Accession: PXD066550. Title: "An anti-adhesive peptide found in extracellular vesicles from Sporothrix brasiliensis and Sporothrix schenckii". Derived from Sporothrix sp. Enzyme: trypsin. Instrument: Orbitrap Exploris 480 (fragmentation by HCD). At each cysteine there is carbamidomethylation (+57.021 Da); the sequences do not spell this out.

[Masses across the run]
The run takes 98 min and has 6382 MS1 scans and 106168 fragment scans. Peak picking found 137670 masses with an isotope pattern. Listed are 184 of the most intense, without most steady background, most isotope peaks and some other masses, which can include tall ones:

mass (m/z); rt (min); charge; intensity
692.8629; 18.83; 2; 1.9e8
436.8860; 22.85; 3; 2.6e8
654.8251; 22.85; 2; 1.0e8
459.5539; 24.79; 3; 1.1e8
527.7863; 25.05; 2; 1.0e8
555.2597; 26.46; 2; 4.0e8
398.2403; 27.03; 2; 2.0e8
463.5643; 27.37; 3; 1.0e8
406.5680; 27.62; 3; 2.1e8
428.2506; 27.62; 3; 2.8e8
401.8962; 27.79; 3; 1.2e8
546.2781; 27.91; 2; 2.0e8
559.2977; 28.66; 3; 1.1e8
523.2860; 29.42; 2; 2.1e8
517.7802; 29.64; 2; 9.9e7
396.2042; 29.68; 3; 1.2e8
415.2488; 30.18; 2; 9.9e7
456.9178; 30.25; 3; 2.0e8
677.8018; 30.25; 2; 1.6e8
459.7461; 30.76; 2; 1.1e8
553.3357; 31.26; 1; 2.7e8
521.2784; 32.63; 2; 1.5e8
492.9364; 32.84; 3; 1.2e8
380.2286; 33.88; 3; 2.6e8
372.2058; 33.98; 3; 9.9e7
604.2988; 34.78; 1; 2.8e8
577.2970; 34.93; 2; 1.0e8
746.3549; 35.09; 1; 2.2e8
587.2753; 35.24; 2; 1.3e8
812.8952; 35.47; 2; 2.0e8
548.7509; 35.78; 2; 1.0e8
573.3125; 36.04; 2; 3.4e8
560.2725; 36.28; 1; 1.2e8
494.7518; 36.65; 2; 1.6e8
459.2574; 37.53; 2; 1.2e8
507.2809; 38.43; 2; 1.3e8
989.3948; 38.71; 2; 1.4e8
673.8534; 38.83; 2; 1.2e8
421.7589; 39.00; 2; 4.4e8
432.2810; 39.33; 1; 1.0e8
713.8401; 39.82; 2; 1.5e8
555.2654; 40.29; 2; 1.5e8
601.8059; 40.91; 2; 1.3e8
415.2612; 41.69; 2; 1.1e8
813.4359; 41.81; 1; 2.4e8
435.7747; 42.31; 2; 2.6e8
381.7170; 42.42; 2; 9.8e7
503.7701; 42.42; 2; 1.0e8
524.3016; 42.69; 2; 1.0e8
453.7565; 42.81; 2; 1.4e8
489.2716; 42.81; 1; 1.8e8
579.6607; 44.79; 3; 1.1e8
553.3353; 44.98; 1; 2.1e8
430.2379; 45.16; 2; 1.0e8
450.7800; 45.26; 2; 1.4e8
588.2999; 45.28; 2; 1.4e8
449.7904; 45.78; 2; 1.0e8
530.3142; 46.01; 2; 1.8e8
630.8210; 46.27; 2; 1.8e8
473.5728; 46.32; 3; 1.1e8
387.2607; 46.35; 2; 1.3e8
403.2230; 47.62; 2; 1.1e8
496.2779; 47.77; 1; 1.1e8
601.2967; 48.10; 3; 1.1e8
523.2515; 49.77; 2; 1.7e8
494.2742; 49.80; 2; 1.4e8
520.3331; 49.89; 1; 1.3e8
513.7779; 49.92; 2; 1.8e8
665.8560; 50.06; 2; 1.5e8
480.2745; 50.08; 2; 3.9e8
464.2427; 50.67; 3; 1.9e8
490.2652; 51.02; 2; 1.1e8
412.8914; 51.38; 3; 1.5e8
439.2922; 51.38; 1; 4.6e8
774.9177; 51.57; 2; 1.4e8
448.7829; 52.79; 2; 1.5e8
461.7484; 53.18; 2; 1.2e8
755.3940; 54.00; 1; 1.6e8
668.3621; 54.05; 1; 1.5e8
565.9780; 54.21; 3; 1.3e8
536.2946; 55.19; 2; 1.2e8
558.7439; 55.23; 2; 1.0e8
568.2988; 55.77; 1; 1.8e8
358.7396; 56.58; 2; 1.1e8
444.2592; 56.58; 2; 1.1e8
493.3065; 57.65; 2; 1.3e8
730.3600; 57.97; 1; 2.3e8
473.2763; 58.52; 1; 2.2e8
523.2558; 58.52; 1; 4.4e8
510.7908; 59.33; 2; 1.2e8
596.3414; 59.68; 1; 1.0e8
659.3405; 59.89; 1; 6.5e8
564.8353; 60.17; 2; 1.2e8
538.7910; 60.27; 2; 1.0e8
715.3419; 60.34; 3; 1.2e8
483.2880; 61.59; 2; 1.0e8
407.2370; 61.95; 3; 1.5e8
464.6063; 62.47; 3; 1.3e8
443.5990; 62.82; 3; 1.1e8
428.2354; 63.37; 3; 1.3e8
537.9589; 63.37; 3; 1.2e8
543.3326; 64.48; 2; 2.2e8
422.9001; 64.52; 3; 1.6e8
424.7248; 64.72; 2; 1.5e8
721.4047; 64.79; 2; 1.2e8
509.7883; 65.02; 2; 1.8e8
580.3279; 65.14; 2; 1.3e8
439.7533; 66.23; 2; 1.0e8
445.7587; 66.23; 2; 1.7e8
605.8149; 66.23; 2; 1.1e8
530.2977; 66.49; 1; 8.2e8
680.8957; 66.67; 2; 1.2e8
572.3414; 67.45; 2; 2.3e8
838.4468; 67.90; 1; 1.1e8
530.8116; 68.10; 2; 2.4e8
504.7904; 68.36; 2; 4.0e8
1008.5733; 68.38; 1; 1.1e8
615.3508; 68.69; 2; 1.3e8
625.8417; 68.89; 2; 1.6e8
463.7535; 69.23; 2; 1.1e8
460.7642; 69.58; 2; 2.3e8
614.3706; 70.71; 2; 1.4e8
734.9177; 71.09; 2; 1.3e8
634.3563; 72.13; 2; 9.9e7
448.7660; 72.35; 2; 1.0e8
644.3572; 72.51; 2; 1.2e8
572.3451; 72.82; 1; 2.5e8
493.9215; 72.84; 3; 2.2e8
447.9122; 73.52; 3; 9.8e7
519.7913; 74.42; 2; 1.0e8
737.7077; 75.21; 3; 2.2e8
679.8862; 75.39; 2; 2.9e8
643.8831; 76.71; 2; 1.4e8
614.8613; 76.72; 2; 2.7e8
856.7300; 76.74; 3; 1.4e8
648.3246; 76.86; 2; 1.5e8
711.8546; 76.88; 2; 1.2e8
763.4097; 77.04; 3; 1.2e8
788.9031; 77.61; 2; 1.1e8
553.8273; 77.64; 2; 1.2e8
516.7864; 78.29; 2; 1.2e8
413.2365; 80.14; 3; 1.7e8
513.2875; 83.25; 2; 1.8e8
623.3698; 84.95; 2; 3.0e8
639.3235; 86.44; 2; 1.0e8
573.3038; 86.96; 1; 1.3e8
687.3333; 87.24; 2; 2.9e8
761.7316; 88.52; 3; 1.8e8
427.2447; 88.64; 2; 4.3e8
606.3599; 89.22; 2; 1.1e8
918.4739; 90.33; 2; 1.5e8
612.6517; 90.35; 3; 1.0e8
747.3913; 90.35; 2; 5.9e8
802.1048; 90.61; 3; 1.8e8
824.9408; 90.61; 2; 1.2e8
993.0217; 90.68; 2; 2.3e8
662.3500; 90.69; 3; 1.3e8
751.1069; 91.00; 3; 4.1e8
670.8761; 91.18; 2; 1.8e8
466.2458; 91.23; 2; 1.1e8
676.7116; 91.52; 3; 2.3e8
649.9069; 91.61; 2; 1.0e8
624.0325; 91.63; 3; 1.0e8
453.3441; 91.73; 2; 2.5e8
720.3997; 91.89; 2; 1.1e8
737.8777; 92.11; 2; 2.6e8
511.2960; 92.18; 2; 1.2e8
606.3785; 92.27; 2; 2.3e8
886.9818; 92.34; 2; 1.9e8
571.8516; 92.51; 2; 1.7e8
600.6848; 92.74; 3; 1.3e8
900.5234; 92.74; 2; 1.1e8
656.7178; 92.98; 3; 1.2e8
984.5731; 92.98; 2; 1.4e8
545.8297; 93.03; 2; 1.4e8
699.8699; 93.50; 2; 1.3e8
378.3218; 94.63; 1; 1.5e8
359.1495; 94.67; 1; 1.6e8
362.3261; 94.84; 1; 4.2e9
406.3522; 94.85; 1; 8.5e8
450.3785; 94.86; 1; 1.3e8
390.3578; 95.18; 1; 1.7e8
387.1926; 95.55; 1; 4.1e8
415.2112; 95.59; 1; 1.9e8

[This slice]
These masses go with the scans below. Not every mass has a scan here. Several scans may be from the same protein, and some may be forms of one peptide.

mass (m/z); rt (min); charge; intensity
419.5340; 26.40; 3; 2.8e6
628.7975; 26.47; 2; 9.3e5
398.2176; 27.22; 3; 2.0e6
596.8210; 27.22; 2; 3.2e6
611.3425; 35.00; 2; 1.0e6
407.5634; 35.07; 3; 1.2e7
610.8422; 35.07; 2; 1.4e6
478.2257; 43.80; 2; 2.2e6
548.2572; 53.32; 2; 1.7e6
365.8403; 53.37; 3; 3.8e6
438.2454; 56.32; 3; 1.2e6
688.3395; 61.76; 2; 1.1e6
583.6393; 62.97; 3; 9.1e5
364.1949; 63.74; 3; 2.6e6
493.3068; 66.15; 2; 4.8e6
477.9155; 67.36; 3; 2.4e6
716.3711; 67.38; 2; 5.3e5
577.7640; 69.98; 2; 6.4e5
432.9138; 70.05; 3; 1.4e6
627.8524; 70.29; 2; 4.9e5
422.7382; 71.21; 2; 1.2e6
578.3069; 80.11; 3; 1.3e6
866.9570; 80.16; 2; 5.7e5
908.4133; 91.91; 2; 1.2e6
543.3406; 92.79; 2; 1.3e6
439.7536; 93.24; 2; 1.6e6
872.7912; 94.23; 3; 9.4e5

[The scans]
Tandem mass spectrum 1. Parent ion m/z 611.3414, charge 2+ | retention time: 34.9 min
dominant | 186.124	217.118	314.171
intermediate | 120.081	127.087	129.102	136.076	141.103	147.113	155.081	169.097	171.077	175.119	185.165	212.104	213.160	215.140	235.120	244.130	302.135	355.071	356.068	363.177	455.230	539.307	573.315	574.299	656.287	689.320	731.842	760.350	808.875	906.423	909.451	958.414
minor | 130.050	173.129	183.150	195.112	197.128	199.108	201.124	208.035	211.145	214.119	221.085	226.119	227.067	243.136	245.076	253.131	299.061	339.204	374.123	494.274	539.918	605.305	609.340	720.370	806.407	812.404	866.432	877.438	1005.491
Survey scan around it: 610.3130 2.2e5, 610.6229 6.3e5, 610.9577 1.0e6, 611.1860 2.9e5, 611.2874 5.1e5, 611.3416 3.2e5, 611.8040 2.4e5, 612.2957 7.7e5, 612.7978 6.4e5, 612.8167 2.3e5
Proposed peptide: VLVPTGDHINR isolated at M+1
Assignment confidence: fair, 75%
From: methylisocitrate lyase (ICL2, A0ABP0C1L6, Sporothrix eucalyptigena), if the peptide is right
Fragment annotation: [(175.119, "y1"), (185.165, "a2"), (213.160, "b2"), (455.230, "y8++"), (539.307, "y4"), (812.404, "y7"), (909.451, "y8")]

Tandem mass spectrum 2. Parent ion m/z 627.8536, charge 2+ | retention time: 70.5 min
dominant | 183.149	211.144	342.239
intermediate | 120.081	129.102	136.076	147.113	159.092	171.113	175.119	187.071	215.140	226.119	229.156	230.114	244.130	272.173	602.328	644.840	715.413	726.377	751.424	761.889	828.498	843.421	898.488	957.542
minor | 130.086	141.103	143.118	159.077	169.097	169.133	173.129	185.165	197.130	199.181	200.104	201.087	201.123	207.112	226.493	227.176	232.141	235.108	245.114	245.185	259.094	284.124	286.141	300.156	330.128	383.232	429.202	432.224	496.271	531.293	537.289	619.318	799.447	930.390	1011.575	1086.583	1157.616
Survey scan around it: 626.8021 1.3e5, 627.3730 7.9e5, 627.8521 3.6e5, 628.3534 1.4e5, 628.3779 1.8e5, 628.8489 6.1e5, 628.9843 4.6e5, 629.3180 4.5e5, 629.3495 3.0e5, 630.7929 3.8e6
Proposed peptide: (carb)-TVIFTIHQPR
Assignment confidence: fair, 75%
From: FAD-dependent urate hydroxylase (ADP1, A0ABP0AR98, Sporothrix eucalyptigena), if the peptide is right
Fragment annotation: [(120.081, "F immonium"), (175.119, "y1"), (226.119, "b2-H2O"), (244.130, "b2"), (272.173, "y2"), (537.289, "y4"), (751.424, "y6"), (898.488, "y7"), (1011.575, "y8")]

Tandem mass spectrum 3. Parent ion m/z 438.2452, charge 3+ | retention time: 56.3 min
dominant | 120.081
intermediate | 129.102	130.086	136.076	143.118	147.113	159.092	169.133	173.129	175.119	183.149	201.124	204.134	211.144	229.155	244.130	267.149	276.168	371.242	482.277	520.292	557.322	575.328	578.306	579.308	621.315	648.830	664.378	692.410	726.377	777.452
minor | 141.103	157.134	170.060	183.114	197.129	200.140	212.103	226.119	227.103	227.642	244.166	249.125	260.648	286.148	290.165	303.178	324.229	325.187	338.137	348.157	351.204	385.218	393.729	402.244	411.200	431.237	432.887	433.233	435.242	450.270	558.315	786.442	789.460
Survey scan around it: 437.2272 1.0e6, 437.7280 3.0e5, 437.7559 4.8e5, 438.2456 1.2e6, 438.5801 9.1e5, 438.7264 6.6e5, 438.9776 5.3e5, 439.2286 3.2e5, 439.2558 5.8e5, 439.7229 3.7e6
Proposed peptide: VERPPIWIM(ox)R
Assignment confidence: firm, 99%
From: Uroporphyrinogen decarboxylase (HEM12, A0ABP0BT32, Sporothrix eucalyptigena)
Fragment annotation: [(159.092, "W immonium"), (175.119, "y1"), (201.124, "a2"), (290.165, "b5++"), (371.242, "y3-CH4SO"), (385.218, "b3"), (431.237, "b7-NH3++"), (435.242, "y3"), (482.277, "b4"), (557.322, "y4-CH4SO"), (621.315, "y4"), (692.410, "b6")]

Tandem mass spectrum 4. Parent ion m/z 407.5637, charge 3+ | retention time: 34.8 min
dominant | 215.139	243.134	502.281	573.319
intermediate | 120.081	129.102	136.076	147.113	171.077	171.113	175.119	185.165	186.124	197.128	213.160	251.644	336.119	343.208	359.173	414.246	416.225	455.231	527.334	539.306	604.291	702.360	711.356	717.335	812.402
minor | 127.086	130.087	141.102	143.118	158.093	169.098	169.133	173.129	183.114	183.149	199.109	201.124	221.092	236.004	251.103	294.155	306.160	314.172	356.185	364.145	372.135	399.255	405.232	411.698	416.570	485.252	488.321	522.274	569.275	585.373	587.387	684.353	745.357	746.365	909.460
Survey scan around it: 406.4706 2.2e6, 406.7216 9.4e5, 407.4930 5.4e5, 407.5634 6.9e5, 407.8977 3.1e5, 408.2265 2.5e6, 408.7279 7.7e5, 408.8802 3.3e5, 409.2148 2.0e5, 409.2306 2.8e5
Proposed peptide: VLVPTGDHINR
Assignment confidence: firm, 99%
From: methylisocitrate lyase (ICL2, A0ABP0C1L6, Sporothrix eucalyptigena)
Fragment annotation: [(158.093, "y1-NH3"), (175.119, "y1"), (185.165, "a2"), (213.160, "b2"), (356.185, "y6++"), (455.231, "y8++"), (522.274, "y4-NH3"), (539.306, "y4"), (711.356, "y6"), (812.402, "y7"), (909.460, "y8")]

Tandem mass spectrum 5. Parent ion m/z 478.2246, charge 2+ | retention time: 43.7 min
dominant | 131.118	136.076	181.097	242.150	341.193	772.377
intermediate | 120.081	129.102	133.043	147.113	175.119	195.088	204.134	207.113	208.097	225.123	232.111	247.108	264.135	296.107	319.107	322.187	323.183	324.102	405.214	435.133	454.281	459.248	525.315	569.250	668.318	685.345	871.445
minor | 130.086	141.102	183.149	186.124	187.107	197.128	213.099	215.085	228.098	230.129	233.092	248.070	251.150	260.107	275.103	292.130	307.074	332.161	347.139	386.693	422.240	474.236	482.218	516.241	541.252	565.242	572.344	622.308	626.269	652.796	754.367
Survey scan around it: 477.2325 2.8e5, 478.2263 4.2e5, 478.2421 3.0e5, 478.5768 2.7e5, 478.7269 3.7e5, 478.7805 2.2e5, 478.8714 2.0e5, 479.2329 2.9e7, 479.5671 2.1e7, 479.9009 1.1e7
Proposed peptide: EGFYHFR
Assignment confidence: good, 90%
From: methylisocitrate lyase (ICL2, A0ABP0C1L6, Sporothrix eucalyptigena)
Fragment annotation: [(120.081, "F immonium"), (136.076, "Y immonium"), (175.119, "y1"), (322.187, "y2"), (459.248, "y3"), (622.308, "y4")]

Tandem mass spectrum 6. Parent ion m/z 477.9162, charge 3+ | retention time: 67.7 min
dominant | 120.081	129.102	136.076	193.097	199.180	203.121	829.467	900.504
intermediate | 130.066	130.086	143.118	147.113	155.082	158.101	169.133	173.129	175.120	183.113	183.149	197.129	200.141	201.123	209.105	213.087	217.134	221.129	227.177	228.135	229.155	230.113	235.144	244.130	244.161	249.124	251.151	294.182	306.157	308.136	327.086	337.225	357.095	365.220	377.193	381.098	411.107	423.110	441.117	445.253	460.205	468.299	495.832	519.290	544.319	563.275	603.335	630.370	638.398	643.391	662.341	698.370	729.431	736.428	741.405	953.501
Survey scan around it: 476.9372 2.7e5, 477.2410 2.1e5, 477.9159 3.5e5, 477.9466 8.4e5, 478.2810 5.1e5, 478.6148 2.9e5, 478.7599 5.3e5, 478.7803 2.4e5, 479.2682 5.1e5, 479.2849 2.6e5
Proposed peptide: MVTFDEAAVAHLK
Assignment confidence: good, 90%
From: a variant or close relative of methylisocitrate lyase (ICL2, A0ABP0C1L6, Sporothrix eucalyptigena)
Fragment annotation: [(120.081, "F immonium"), (129.102, "y1-H2O"), (130.086, "y1-NH3"), (147.113, "y1"), (203.121, "a2"), (468.299, "y4"), (638.398, "y6"), (953.501, "y9")]
Apparently also in the isolation window: LLPAHAWVVNVGR/3 at m/z 477.95, with y1 175.120, b2 227.177, y4 445.253, y5 544.319, y6 643.391, y7 829.467, y8 900.504

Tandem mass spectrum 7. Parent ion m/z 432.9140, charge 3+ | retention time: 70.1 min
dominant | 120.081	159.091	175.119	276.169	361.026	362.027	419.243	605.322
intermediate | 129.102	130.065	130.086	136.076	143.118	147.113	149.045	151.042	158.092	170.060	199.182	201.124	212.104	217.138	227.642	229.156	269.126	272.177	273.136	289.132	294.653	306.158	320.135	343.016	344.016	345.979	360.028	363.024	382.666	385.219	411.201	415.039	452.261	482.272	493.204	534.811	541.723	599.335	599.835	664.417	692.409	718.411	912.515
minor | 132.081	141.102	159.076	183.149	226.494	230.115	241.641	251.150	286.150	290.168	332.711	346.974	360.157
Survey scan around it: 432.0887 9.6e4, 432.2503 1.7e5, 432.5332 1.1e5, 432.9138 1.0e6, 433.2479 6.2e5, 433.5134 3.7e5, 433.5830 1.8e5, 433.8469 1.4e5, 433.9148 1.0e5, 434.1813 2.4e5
Compared with scan 3, this peptide measures about 15.99 Da lighter. Shared peaks include that scan's b3, b4, b5++, b6 and y1. Moved by the same mass: scan 3's y3 to 419.243, y4 to 605.322.
Proposed peptide: VERPPIWIMR
Assignment confidence: firm, 99%
From: Uroporphyrinogen decarboxylase (HEM12, A0ABP0BT32, Sporothrix eucalyptigena)
Fragment annotation: [(158.092, "y1-NH3"), (159.091, "W immonium"), (175.119, "y1"), (201.124, "a2"), (241.641, "b4++"), (289.132, "y2-NH3"), (290.168, "b5++"), (294.653, "y4-NH3++"), (306.158, "y2"), (385.219, "b3"), (419.243, "y3"), (482.272, "b4"), (534.811, "y8++"), (599.335, "y9++"), (599.835, "y9++ iso1"), (605.322, "y4"), (664.417, "a6"), (692.409, "b6"), (718.411, "y5"), (912.515, "y7")]

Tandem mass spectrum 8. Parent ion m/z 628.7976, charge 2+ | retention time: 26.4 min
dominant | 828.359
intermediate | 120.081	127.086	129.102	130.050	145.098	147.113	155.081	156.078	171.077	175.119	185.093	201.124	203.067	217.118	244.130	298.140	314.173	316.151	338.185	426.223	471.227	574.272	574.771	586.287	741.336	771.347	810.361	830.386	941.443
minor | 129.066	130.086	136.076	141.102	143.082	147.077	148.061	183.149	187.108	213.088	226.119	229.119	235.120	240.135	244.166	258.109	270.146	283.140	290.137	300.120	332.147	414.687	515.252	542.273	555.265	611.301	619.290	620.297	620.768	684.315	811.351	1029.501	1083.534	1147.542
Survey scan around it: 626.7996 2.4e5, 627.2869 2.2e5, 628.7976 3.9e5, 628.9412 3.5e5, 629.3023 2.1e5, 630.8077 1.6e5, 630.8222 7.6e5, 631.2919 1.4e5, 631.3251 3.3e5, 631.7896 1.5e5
Proposed peptide: DSLIGSEEGHGR
Assignment confidence: firm, 99%
From: FAD-dependent urate hydroxylase (ADP1, A0ABP0AR98, Sporothrix eucalyptigena)
Fragment annotation: [(175.119, "y1"), (203.067, "b2"), (298.140, "b3-H2O"), (316.151, "b3"), (414.687, "y8++"), (426.223, "y4"), (471.227, "y9++"), (555.265, "y5"), (684.315, "y6"), (771.347, "y7"), (810.361, "y8-H2O"), (828.359, "y8"), (941.443, "y9")]

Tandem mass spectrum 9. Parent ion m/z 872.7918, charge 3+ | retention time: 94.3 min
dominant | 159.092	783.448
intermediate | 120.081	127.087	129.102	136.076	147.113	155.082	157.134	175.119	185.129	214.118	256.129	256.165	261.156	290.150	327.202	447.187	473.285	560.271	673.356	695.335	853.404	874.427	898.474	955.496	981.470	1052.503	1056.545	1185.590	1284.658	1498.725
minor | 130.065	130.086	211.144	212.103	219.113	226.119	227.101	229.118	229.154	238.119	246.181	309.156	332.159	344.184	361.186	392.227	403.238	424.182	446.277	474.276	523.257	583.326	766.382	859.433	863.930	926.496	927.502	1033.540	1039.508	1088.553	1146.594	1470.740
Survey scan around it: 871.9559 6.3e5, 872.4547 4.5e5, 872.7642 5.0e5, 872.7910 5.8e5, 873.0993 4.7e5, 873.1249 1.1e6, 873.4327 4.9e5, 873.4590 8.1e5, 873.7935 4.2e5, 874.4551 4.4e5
Proposed peptide: ALAFAPYADLLWVETGDPNVQVAR
Assignment confidence: firm, 99%
From: methylisocitrate lyase (ICL2, A0ABP0C1L6, Sporothrix eucalyptigena)
Fragment annotation: [(120.081, "F immonium"), (136.076, "Y immonium"), (157.134, "a2"), (159.092, "W immonium"), (175.119, "y1"), (185.129, "b2"), (212.103, "internal PN"), (214.118, "internal NV"), (219.113, "internal AF"), (229.118, "internal DL"), (256.165, "b3"), (290.150, "internal AFA"), (327.202, "internal VQV"), (332.159, "internal APY"), (392.227, "y7++"), (403.238, "b4"), (446.277, "a5"), (447.187, "internal PYAD"), (473.285, "y4"), (474.276, "b5"), (560.271, "internal PYADL"), (673.356, "internal PYADLL"), (783.448, "y7"), (898.474, "y8"), (955.496, "y9"), (1033.540, "b10"), (1039.508, "y10-NH3"), (1056.545, "y10"), (1185.590, "y11"), (1284.658, "y12"), (1470.740, "y13")]
Apparently also in the isolation window: GPTANVDAVIGHDGFLAGASAGYDVNK/3 at m/z 872.76, with y1 147.113, b2 155.082, b3 256.129, y2 261.156, y6 695.335, y8 853.404, y10 981.470, y11 1052.503

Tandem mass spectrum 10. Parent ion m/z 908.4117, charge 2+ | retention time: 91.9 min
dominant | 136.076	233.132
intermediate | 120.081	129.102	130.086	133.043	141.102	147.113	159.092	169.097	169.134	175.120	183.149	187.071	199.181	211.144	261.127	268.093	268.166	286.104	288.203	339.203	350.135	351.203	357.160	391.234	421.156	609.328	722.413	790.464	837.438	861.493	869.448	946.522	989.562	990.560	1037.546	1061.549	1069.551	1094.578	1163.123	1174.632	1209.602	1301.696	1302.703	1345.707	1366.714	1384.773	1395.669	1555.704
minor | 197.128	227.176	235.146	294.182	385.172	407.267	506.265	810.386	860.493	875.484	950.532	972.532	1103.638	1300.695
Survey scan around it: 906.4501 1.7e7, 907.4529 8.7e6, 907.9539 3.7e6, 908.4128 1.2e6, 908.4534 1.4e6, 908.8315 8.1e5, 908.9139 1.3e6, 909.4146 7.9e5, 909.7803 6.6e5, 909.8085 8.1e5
Proposed peptide: M(ox)LCGEDGSIDLSDFLK
Assignment confidence: firm, 99%
From: FAD-dependent urate hydroxylase (ADP1, A0ABP0AR98, Sporothrix eucalyptigena)
Fragment annotation: [(120.081, "F immonium"), (129.102, "y1-H2O"), (130.086, "y1-NH3"), (133.043, "C(cam) immonium"), (147.113, "y1"), (197.128, "b2-CH4SO"), (233.132, "a2"), (261.127, "b2"), (350.135, "internal SDF"), (357.160, "b3-CH4SO"), (407.267, "y3"), (421.156, "b3"), (609.328, "y5"), (722.413, "y6"), (837.438, "y7"), (950.532, "y8"), (1037.546, "y9"), (1094.578, "y10"), (1209.602, "y11"), (1395.669, "y13"), (1555.704, "y14")]

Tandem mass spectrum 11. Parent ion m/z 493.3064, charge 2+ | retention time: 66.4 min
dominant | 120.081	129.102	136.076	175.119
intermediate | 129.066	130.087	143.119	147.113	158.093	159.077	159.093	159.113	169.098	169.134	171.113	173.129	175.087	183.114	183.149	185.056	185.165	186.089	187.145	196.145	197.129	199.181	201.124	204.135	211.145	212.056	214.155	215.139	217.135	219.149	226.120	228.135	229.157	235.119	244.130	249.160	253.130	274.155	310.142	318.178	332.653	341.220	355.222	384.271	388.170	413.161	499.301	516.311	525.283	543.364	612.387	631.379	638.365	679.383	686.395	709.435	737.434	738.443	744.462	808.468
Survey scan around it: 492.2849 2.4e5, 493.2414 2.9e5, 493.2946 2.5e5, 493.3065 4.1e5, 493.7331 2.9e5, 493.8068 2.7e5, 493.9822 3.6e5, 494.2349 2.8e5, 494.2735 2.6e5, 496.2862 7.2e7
Proposed peptide: QILSILNGK
Assignment confidence: good, 85%
From: FAD-dependent urate hydroxylase (ADP1, A0ABP0AR98, Sporothrix eucalyptigena)
Fragment annotation: [(129.102, "y1-H2O"), (130.087, "y1-NH3"), (147.113, "y1"), (204.135, "y2"), (214.155, "a2"), (318.178, "y3"), (631.379, "y6"), (744.462, "y7")]

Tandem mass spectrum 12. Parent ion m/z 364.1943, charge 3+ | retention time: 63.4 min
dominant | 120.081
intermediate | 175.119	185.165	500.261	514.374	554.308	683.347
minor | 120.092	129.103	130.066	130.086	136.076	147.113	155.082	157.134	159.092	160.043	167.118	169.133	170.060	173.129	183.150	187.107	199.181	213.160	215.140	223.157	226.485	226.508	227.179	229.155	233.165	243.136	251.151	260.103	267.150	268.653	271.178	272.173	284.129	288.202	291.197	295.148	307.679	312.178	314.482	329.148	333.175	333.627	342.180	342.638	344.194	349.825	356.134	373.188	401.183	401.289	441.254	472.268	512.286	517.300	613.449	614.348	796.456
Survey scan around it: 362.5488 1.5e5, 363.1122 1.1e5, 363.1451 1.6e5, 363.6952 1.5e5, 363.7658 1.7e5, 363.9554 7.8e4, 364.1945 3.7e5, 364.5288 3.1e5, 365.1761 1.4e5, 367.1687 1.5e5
Proposed peptide: FFLEEIHR
Assignment confidence: tentative, 50%
From: Uroporphyrinogen decarboxylase (HEM12, A0ABP0BT32, Sporothrix eucalyptigena), if the peptide is right
Fragment annotation: [(120.081, "F immonium"), (175.119, "y1"), (267.150, "a2"), (268.653, "y4-H2O++"), (295.148, "b2"), (312.178, "y2"), (333.175, "y5-H2O++"), (342.180, "y5++"), (554.308, "y4"), (683.347, "y5")]

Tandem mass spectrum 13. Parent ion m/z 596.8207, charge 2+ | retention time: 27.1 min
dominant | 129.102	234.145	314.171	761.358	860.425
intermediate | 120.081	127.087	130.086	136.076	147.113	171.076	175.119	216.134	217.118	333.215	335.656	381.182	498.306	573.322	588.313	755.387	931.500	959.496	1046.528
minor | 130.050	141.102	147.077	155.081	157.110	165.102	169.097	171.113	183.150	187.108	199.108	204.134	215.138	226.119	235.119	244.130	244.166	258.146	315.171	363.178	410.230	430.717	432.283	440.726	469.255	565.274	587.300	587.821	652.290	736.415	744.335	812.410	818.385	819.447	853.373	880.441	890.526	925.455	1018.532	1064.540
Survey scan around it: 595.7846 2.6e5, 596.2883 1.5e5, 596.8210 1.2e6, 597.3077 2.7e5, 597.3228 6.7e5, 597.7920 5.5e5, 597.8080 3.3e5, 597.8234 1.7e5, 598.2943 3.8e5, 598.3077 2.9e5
Proposed peptide: RPYSAADVVSK
Assignment confidence: good, 90%
From: methylisocitrate lyase (ICL2, A0ABP0C1L6, Sporothrix eucalyptigena)
Fragment annotation: [(129.102, "y1-H2O"), (130.086, "y1-NH3"), (136.076, "Y immonium"), (147.113, "y1"), (169.097, "internal VS-H2O"), (187.108, "internal VS"), (216.134, "y2-H2O"), (217.118, "y2-NH3"), (234.145, "y2"), (314.171, "internal DVV"), (333.215, "y3"), (381.182, "b7++"), (430.717, "b8++"), (432.283, "y4"), (744.335, "b7-NH3"), (761.358, "b7"), (860.425, "b8"), (931.500, "a9"), (959.496, "b9"), (1018.532, "a10"), (1046.528, "b10")]

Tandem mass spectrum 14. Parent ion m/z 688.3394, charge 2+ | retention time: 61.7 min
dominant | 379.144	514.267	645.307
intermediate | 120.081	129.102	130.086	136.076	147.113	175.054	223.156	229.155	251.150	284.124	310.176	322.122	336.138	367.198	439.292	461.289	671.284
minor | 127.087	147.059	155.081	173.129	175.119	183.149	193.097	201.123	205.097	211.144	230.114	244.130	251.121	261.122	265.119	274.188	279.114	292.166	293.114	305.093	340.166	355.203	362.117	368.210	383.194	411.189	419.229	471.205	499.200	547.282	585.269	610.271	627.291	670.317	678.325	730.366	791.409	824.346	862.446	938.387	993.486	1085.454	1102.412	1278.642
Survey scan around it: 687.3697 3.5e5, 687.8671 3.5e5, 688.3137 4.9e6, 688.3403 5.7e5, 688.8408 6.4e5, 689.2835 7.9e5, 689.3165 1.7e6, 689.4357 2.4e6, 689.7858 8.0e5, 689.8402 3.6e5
Proposed peptide: PGEVMAIMGASGAGK
Assignment confidence: good, 90%
From: FAD-dependent urate hydroxylase (ADP1, A0ABP0AR98, Sporothrix eucalyptigena)
Fragment annotation: [(127.087, "a2"), (129.102, "y1-H2O"), (130.086, "y1-NH3"), (147.113, "y1"), (155.081, "b2"), (284.124, "b3"), (383.194, "b4"), (419.229, "y5"), (547.282, "y7"), (585.269, "b6"), (678.325, "y8"), (791.409, "y9"), (862.446, "y10"), (993.486, "y11")]

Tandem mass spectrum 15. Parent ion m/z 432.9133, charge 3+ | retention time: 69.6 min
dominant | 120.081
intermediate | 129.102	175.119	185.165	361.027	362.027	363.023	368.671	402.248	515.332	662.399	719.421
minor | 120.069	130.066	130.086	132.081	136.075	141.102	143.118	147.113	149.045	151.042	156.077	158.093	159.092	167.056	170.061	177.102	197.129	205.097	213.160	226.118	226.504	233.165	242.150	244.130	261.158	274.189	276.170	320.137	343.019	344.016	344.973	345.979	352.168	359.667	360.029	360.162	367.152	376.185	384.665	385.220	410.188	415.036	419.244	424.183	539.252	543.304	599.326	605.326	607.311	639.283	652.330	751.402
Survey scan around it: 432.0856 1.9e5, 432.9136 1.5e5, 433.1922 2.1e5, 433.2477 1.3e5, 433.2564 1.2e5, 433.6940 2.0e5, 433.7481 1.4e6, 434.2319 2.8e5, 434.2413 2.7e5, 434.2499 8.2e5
Same precursor as scan 7. Shared peaks include that scan's b3, y1, y3 and y4.
Proposed peptide: VERPPIWIMR
Assignment confidence: good, 90%
From: Uroporphyrinogen decarboxylase (HEM12, A0ABP0BT32, Sporothrix eucalyptigena)
Fragment annotation: [(158.093, "y1-NH3"), (159.092, "W immonium"), (175.119, "y1"), (385.220, "b3"), (419.244, "y3"), (605.326, "y4")]
Apparently also in the isolation window: FGFLQVR/2 at m/z 433.75, with b2 205.097, y2 274.189, b3 352.168, y3 402.248, y4 515.332, y5 662.399, y6 719.421

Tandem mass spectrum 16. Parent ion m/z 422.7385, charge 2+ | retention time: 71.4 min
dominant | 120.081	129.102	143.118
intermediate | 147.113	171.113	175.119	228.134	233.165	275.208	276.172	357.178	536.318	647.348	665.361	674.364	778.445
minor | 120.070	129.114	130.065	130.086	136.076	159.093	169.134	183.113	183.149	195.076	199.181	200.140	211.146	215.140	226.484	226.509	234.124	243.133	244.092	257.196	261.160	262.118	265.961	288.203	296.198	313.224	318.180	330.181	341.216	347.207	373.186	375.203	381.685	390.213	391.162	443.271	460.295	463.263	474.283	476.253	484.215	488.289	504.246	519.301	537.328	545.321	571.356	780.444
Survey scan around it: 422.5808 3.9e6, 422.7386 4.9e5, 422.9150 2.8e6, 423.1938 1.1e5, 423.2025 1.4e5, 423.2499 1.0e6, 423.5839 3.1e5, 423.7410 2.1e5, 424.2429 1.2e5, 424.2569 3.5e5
Proposed peptide: GLEAWLR
Assignment confidence: speculative, 30%
Other contenders: GLEAWIR, speculative, 30%
From: aldehyde dehydrogenase (NAD(+)) (SEUCBS140593_006871, A0ABP0C8H6, Sporothrix eucalyptigena), if the peptide is right
Fragment annotation (top candidate): [(129.114, "R immonium"), (143.118, "a2"), (159.093, "W immonium"), (171.113, "b2"), (175.119, "y1"), (288.203, "y2"), (474.283, "y3"), (545.321, "y4"), (674.364, "y5")]
Apparently also in the isolation window: LGGLFLENFKK/3 at m/z 422.58, with y1 147.113, b3 228.134, y2 275.208, b4 341.216, b5 488.289, y4 536.318, y5 665.361, y6 778.445

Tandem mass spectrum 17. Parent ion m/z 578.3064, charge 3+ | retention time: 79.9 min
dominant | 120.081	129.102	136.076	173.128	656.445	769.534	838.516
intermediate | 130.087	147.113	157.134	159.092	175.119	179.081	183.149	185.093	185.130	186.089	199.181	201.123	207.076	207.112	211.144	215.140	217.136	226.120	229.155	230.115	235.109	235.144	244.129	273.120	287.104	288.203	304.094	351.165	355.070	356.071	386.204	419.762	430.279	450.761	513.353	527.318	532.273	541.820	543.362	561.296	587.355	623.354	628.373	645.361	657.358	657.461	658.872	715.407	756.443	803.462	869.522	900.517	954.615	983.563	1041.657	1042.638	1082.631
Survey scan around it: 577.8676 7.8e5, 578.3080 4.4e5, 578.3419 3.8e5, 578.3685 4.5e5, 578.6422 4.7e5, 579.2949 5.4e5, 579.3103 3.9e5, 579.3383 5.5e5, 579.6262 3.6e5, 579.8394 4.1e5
Proposed peptide: DGMLAYVNLVQRPEK
Assignment confidence: firm, 99%
From: methylisocitrate lyase (ICL2, A0ABP0C1L6, Sporothrix eucalyptigena)
Fragment annotation: [(129.102, "y1-H2O"), (130.087, "y1-NH3"), (136.076, "Y immonium"), (147.113, "y1"), (304.094, "b3"), (541.820, "y9++"), (623.354, "y10++"), (657.358, "y5"), (658.872, "y11++"), (715.407, "y12++"), (756.443, "y6"), (869.522, "y7"), (983.563, "y8"), (1082.631, "y9")]

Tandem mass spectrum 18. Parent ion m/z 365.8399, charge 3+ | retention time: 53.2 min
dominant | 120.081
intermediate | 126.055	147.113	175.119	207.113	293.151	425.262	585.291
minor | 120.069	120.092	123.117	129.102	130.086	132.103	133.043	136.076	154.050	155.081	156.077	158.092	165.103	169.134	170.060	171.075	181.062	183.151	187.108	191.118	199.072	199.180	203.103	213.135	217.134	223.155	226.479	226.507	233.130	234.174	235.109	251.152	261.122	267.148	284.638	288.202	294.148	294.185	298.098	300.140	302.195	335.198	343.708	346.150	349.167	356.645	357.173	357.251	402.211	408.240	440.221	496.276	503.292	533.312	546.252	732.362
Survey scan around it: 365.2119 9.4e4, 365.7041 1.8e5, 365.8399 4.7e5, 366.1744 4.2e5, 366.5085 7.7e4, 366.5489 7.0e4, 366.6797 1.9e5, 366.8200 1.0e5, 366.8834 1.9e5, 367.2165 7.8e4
Proposed peptide: ESFFCHLR
Assignment confidence: firm, 99%
From: FAD-dependent urate hydroxylase (ADP1, A0ABP0AR98, Sporothrix eucalyptigena)
Fragment annotation: [(120.081, "F immonium"), (133.043, "C(cam) immonium"), (158.092, "y1-NH3"), (175.119, "y1"), (199.072, "b2-H2O"), (207.113, "internal SF-CO"), (213.135, "y3++"), (223.155, "internal HL-CO"), (235.109, "internal SF"), (251.152, "internal HL"), (284.638, "y4-NH3++"), (288.202, "y2"), (293.151, "y4++"), (298.098, "internal CH"), (408.240, "y3-NH3"), (425.262, "y3"), (440.221, "y6++"), (585.291, "y4"), (732.362, "y5")]

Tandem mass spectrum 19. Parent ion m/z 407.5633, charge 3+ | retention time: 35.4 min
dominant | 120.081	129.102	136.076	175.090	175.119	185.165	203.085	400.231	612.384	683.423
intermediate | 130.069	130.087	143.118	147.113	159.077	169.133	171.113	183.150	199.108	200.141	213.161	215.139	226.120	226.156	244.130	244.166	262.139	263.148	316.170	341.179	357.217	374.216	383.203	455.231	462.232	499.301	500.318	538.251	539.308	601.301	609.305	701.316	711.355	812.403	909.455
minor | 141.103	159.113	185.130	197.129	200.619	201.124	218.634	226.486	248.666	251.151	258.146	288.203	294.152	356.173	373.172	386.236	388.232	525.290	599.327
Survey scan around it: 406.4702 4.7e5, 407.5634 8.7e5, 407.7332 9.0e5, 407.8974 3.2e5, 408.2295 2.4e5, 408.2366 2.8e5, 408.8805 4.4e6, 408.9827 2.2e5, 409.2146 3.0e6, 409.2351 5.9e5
Same precursor as scan 4. Shared peaks include scan 4's b2, y1, y4, y6, y7, y8 and y8++.
Proposed peptide: VLVPTGDHINR
Assignment confidence: firm, 99%
From: methylisocitrate lyase (ICL2, A0ABP0C1L6, Sporothrix eucalyptigena)
Fragment annotation: [(175.119, "y1"), (185.165, "a2"), (213.161, "b2"), (455.231, "y8++"), (539.308, "y4"), (711.355, "y6"), (812.403, "y7"), (909.455, "y8")]

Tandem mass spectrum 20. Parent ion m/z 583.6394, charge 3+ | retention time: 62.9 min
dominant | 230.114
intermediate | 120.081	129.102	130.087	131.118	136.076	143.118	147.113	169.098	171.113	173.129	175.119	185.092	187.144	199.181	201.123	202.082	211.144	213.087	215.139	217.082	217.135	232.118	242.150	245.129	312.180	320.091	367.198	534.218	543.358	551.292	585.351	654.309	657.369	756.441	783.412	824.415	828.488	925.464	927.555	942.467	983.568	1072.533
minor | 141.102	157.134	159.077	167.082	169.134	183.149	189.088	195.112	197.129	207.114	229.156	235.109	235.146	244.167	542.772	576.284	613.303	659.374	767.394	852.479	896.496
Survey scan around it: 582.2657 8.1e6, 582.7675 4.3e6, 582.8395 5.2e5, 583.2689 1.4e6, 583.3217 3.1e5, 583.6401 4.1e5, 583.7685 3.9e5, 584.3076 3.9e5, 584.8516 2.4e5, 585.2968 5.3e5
Compared with scan 17, this peptide measures about 16.00 Da heavier. Recurring here: that scan's y1, y5, y6 and y8. Shifted by that mass: scan 17's b3 to 320.091.
Proposed peptide: DGM(ox)LAYVNLVQRPEK
Assignment confidence: good, 90%
From: methylisocitrate lyase (ICL2, A0ABP0C1L6, Sporothrix eucalyptigena)
Fragment annotation: [(129.102, "y1-H2O"), (130.087, "y1-NH3"), (136.076, "Y immonium"), (147.113, "y1"), (320.091, "b3"), (657.369, "y5"), (756.441, "y6"), (983.568, "y8")]

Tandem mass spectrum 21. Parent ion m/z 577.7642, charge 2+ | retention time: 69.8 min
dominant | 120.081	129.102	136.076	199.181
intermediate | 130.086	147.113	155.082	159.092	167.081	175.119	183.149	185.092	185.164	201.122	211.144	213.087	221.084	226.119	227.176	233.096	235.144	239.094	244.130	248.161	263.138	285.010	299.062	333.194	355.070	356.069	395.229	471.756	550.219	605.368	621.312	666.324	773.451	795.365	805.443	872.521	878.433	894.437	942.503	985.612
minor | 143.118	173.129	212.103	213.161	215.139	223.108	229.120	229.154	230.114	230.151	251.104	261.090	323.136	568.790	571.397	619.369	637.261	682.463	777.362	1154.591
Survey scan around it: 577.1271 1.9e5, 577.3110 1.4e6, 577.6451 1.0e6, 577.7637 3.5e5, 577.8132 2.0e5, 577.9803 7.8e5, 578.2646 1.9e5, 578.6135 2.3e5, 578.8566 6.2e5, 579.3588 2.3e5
Proposed peptide: EMVEGFEWK
Assignment confidence: firm, 99%
From: Uroporphyrinogen decarboxylase (HEM12, A0ABP0BT32, Sporothrix eucalyptigena)
Fragment annotation: [(120.081, "F immonium"), (129.102, "y1-H2O"), (130.086, "y1-NH3"), (147.113, "y1"), (159.092, "W immonium"), (233.096, "a2"), (261.090, "b2"), (333.194, "y2"), (666.324, "y5"), (777.362, "y6-H2O"), (795.365, "y6"), (894.437, "y7")]

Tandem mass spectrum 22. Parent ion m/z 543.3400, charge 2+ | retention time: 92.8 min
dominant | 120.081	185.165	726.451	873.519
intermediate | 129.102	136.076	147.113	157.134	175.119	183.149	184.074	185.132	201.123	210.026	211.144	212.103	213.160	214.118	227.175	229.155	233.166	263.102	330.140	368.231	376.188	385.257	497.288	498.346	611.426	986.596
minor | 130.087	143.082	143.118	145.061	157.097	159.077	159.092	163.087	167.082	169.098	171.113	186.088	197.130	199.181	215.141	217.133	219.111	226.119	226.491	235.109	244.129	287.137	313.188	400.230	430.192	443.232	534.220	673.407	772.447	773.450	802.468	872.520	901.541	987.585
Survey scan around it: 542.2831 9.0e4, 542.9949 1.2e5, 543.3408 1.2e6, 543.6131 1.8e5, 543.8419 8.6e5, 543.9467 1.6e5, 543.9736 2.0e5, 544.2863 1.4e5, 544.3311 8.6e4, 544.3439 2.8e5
Proposed peptide: VLFDILPLR
Assignment confidence: firm, 99%
From: FAD-dependent urate hydroxylase (ADP1, A0ABP0AR98, Sporothrix eucalyptigena)
Fragment annotation: [(120.081, "F immonium"), (175.119, "y1"), (183.149, "internal LP-CO"), (185.165, "a2"), (199.181, "internal IL-CO"), (211.144, "internal LP"), (213.160, "b2"), (227.175, "internal IL"), (235.109, "internal FD-CO"), (263.102, "internal FD"), (368.231, "y3-NH3"), (376.188, "internal LFD"), (385.257, "y3"), (611.426, "y5"), (726.451, "y6"), (873.519, "y7"), (986.596, "y8")]

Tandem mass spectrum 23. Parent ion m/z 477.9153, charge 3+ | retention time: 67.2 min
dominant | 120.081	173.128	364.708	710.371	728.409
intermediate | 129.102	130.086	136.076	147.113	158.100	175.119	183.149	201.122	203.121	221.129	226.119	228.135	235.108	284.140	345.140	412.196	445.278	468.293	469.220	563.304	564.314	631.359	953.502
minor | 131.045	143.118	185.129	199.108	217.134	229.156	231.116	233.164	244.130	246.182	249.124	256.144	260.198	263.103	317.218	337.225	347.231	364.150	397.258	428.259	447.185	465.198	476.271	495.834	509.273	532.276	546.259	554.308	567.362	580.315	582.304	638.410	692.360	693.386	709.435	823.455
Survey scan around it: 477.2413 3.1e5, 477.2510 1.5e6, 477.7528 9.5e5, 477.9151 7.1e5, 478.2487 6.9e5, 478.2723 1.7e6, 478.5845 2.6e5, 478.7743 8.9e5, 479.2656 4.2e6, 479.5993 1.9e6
Same precursor as scan 6. The peaks in common include that scan's y1, y4 and y9.
Proposed peptide: MVTFDEAAVAHLK
Assignment confidence: firm, 99%
From: a variant or close relative of methylisocitrate lyase (ICL2, A0ABP0C1L6, Sporothrix eucalyptigena)
Fragment annotation: [(120.081, "F immonium"), (129.102, "y1-H2O"), (130.086, "y1-NH3"), (147.113, "y1"), (203.121, "a2"), (231.116, "b2"), (260.198, "y2"), (397.258, "y3"), (468.293, "y4"), (567.362, "y5"), (709.435, "y7"), (953.502, "y9")]

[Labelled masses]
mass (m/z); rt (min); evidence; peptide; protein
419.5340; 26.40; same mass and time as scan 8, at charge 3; DSLIGSEEGHGR; ADP1
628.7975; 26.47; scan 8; DSLIGSEEGHGR; ADP1
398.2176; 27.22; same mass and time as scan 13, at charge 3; RPYSAADVVSK; ICL2
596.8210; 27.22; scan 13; RPYSAADVVSK; ICL2
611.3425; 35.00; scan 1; VLVPTGDHINR isolated at M+1 (uncertain); ICL2, if the peptide is right
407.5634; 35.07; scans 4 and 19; VLVPTGDHINR; ICL2
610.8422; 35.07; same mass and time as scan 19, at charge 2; VLVPTGDHINR; ICL2
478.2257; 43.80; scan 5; EGFYHFR; ICL2
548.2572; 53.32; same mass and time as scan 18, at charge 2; ESFFCHLR; ADP1
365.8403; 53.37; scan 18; ESFFCHLR; ADP1
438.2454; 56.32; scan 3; VERPPIWIM(ox)R; HEM12
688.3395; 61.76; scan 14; PGEVMAIMGASGAGK; ADP1
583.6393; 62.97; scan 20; DGM(ox)LAYVNLVQRPEK; ICL2
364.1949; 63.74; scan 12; FFLEEIHR (uncertain); HEM12, if the peptide is right
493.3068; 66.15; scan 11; QILSILNGK; ADP1
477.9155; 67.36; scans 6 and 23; MVTFDEAAVAHLK; a variant or close relative of ICL2
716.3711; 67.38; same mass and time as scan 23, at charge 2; MVTFDEAAVAHLK; a variant or close relative of ICL2
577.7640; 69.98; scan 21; EMVEGFEWK; HEM12
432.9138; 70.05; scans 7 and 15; VERPPIWIMR; HEM12
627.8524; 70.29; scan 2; (carb)-TVIFTIHQPR (uncertain); ADP1, if the peptide is right
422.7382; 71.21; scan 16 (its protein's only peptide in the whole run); GLEAWLR (only a guess); aldehyde dehydrogenase (NAD(+)) (A0ABP0C8H6), if the peptide is right (rests on one peptide)
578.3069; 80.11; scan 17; DGMLAYVNLVQRPEK; ICL2
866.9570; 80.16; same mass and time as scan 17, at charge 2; DGMLAYVNLVQRPEK; ICL2
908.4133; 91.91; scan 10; M(ox)LCGEDGSIDLSDFLK; ADP1
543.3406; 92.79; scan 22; VLFDILPLR; ADP1
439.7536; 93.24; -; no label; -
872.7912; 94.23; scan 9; ALAFAPYADLLWVETGDPNVQVAR; ICL2

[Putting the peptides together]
- Scans 3, 7, 15 and 21: 2 peptides of Uroporphyrinogen decarboxylase (HEM12, A0ABP0BT32, Sporothrix eucalyptigena). These scans cover residues 22-31 and 328-336 of its 372 residues. Scan 12 may belong here too.
- Scans 4, 5, 6, 9, 13, 17, 19, 20 and 23: 6 peptides of methylisocitrate lyase (ICL2, A0ABP0C1L6, Sporothrix eucalyptigena) or of its close relatives. Scan 1 may belong here too.
- Scans 8, 10, 11, 14, 18 and 22: 6 peptides of FAD-dependent urate hydroxylase (ADP1, A0ABP0AR98, Sporothrix eucalyptigena). These scans cover residues 159-167, 192-199, 230-245, 392-406, 496-507 and 939-947 of its 1113 residues. Scan 2 may belong here too.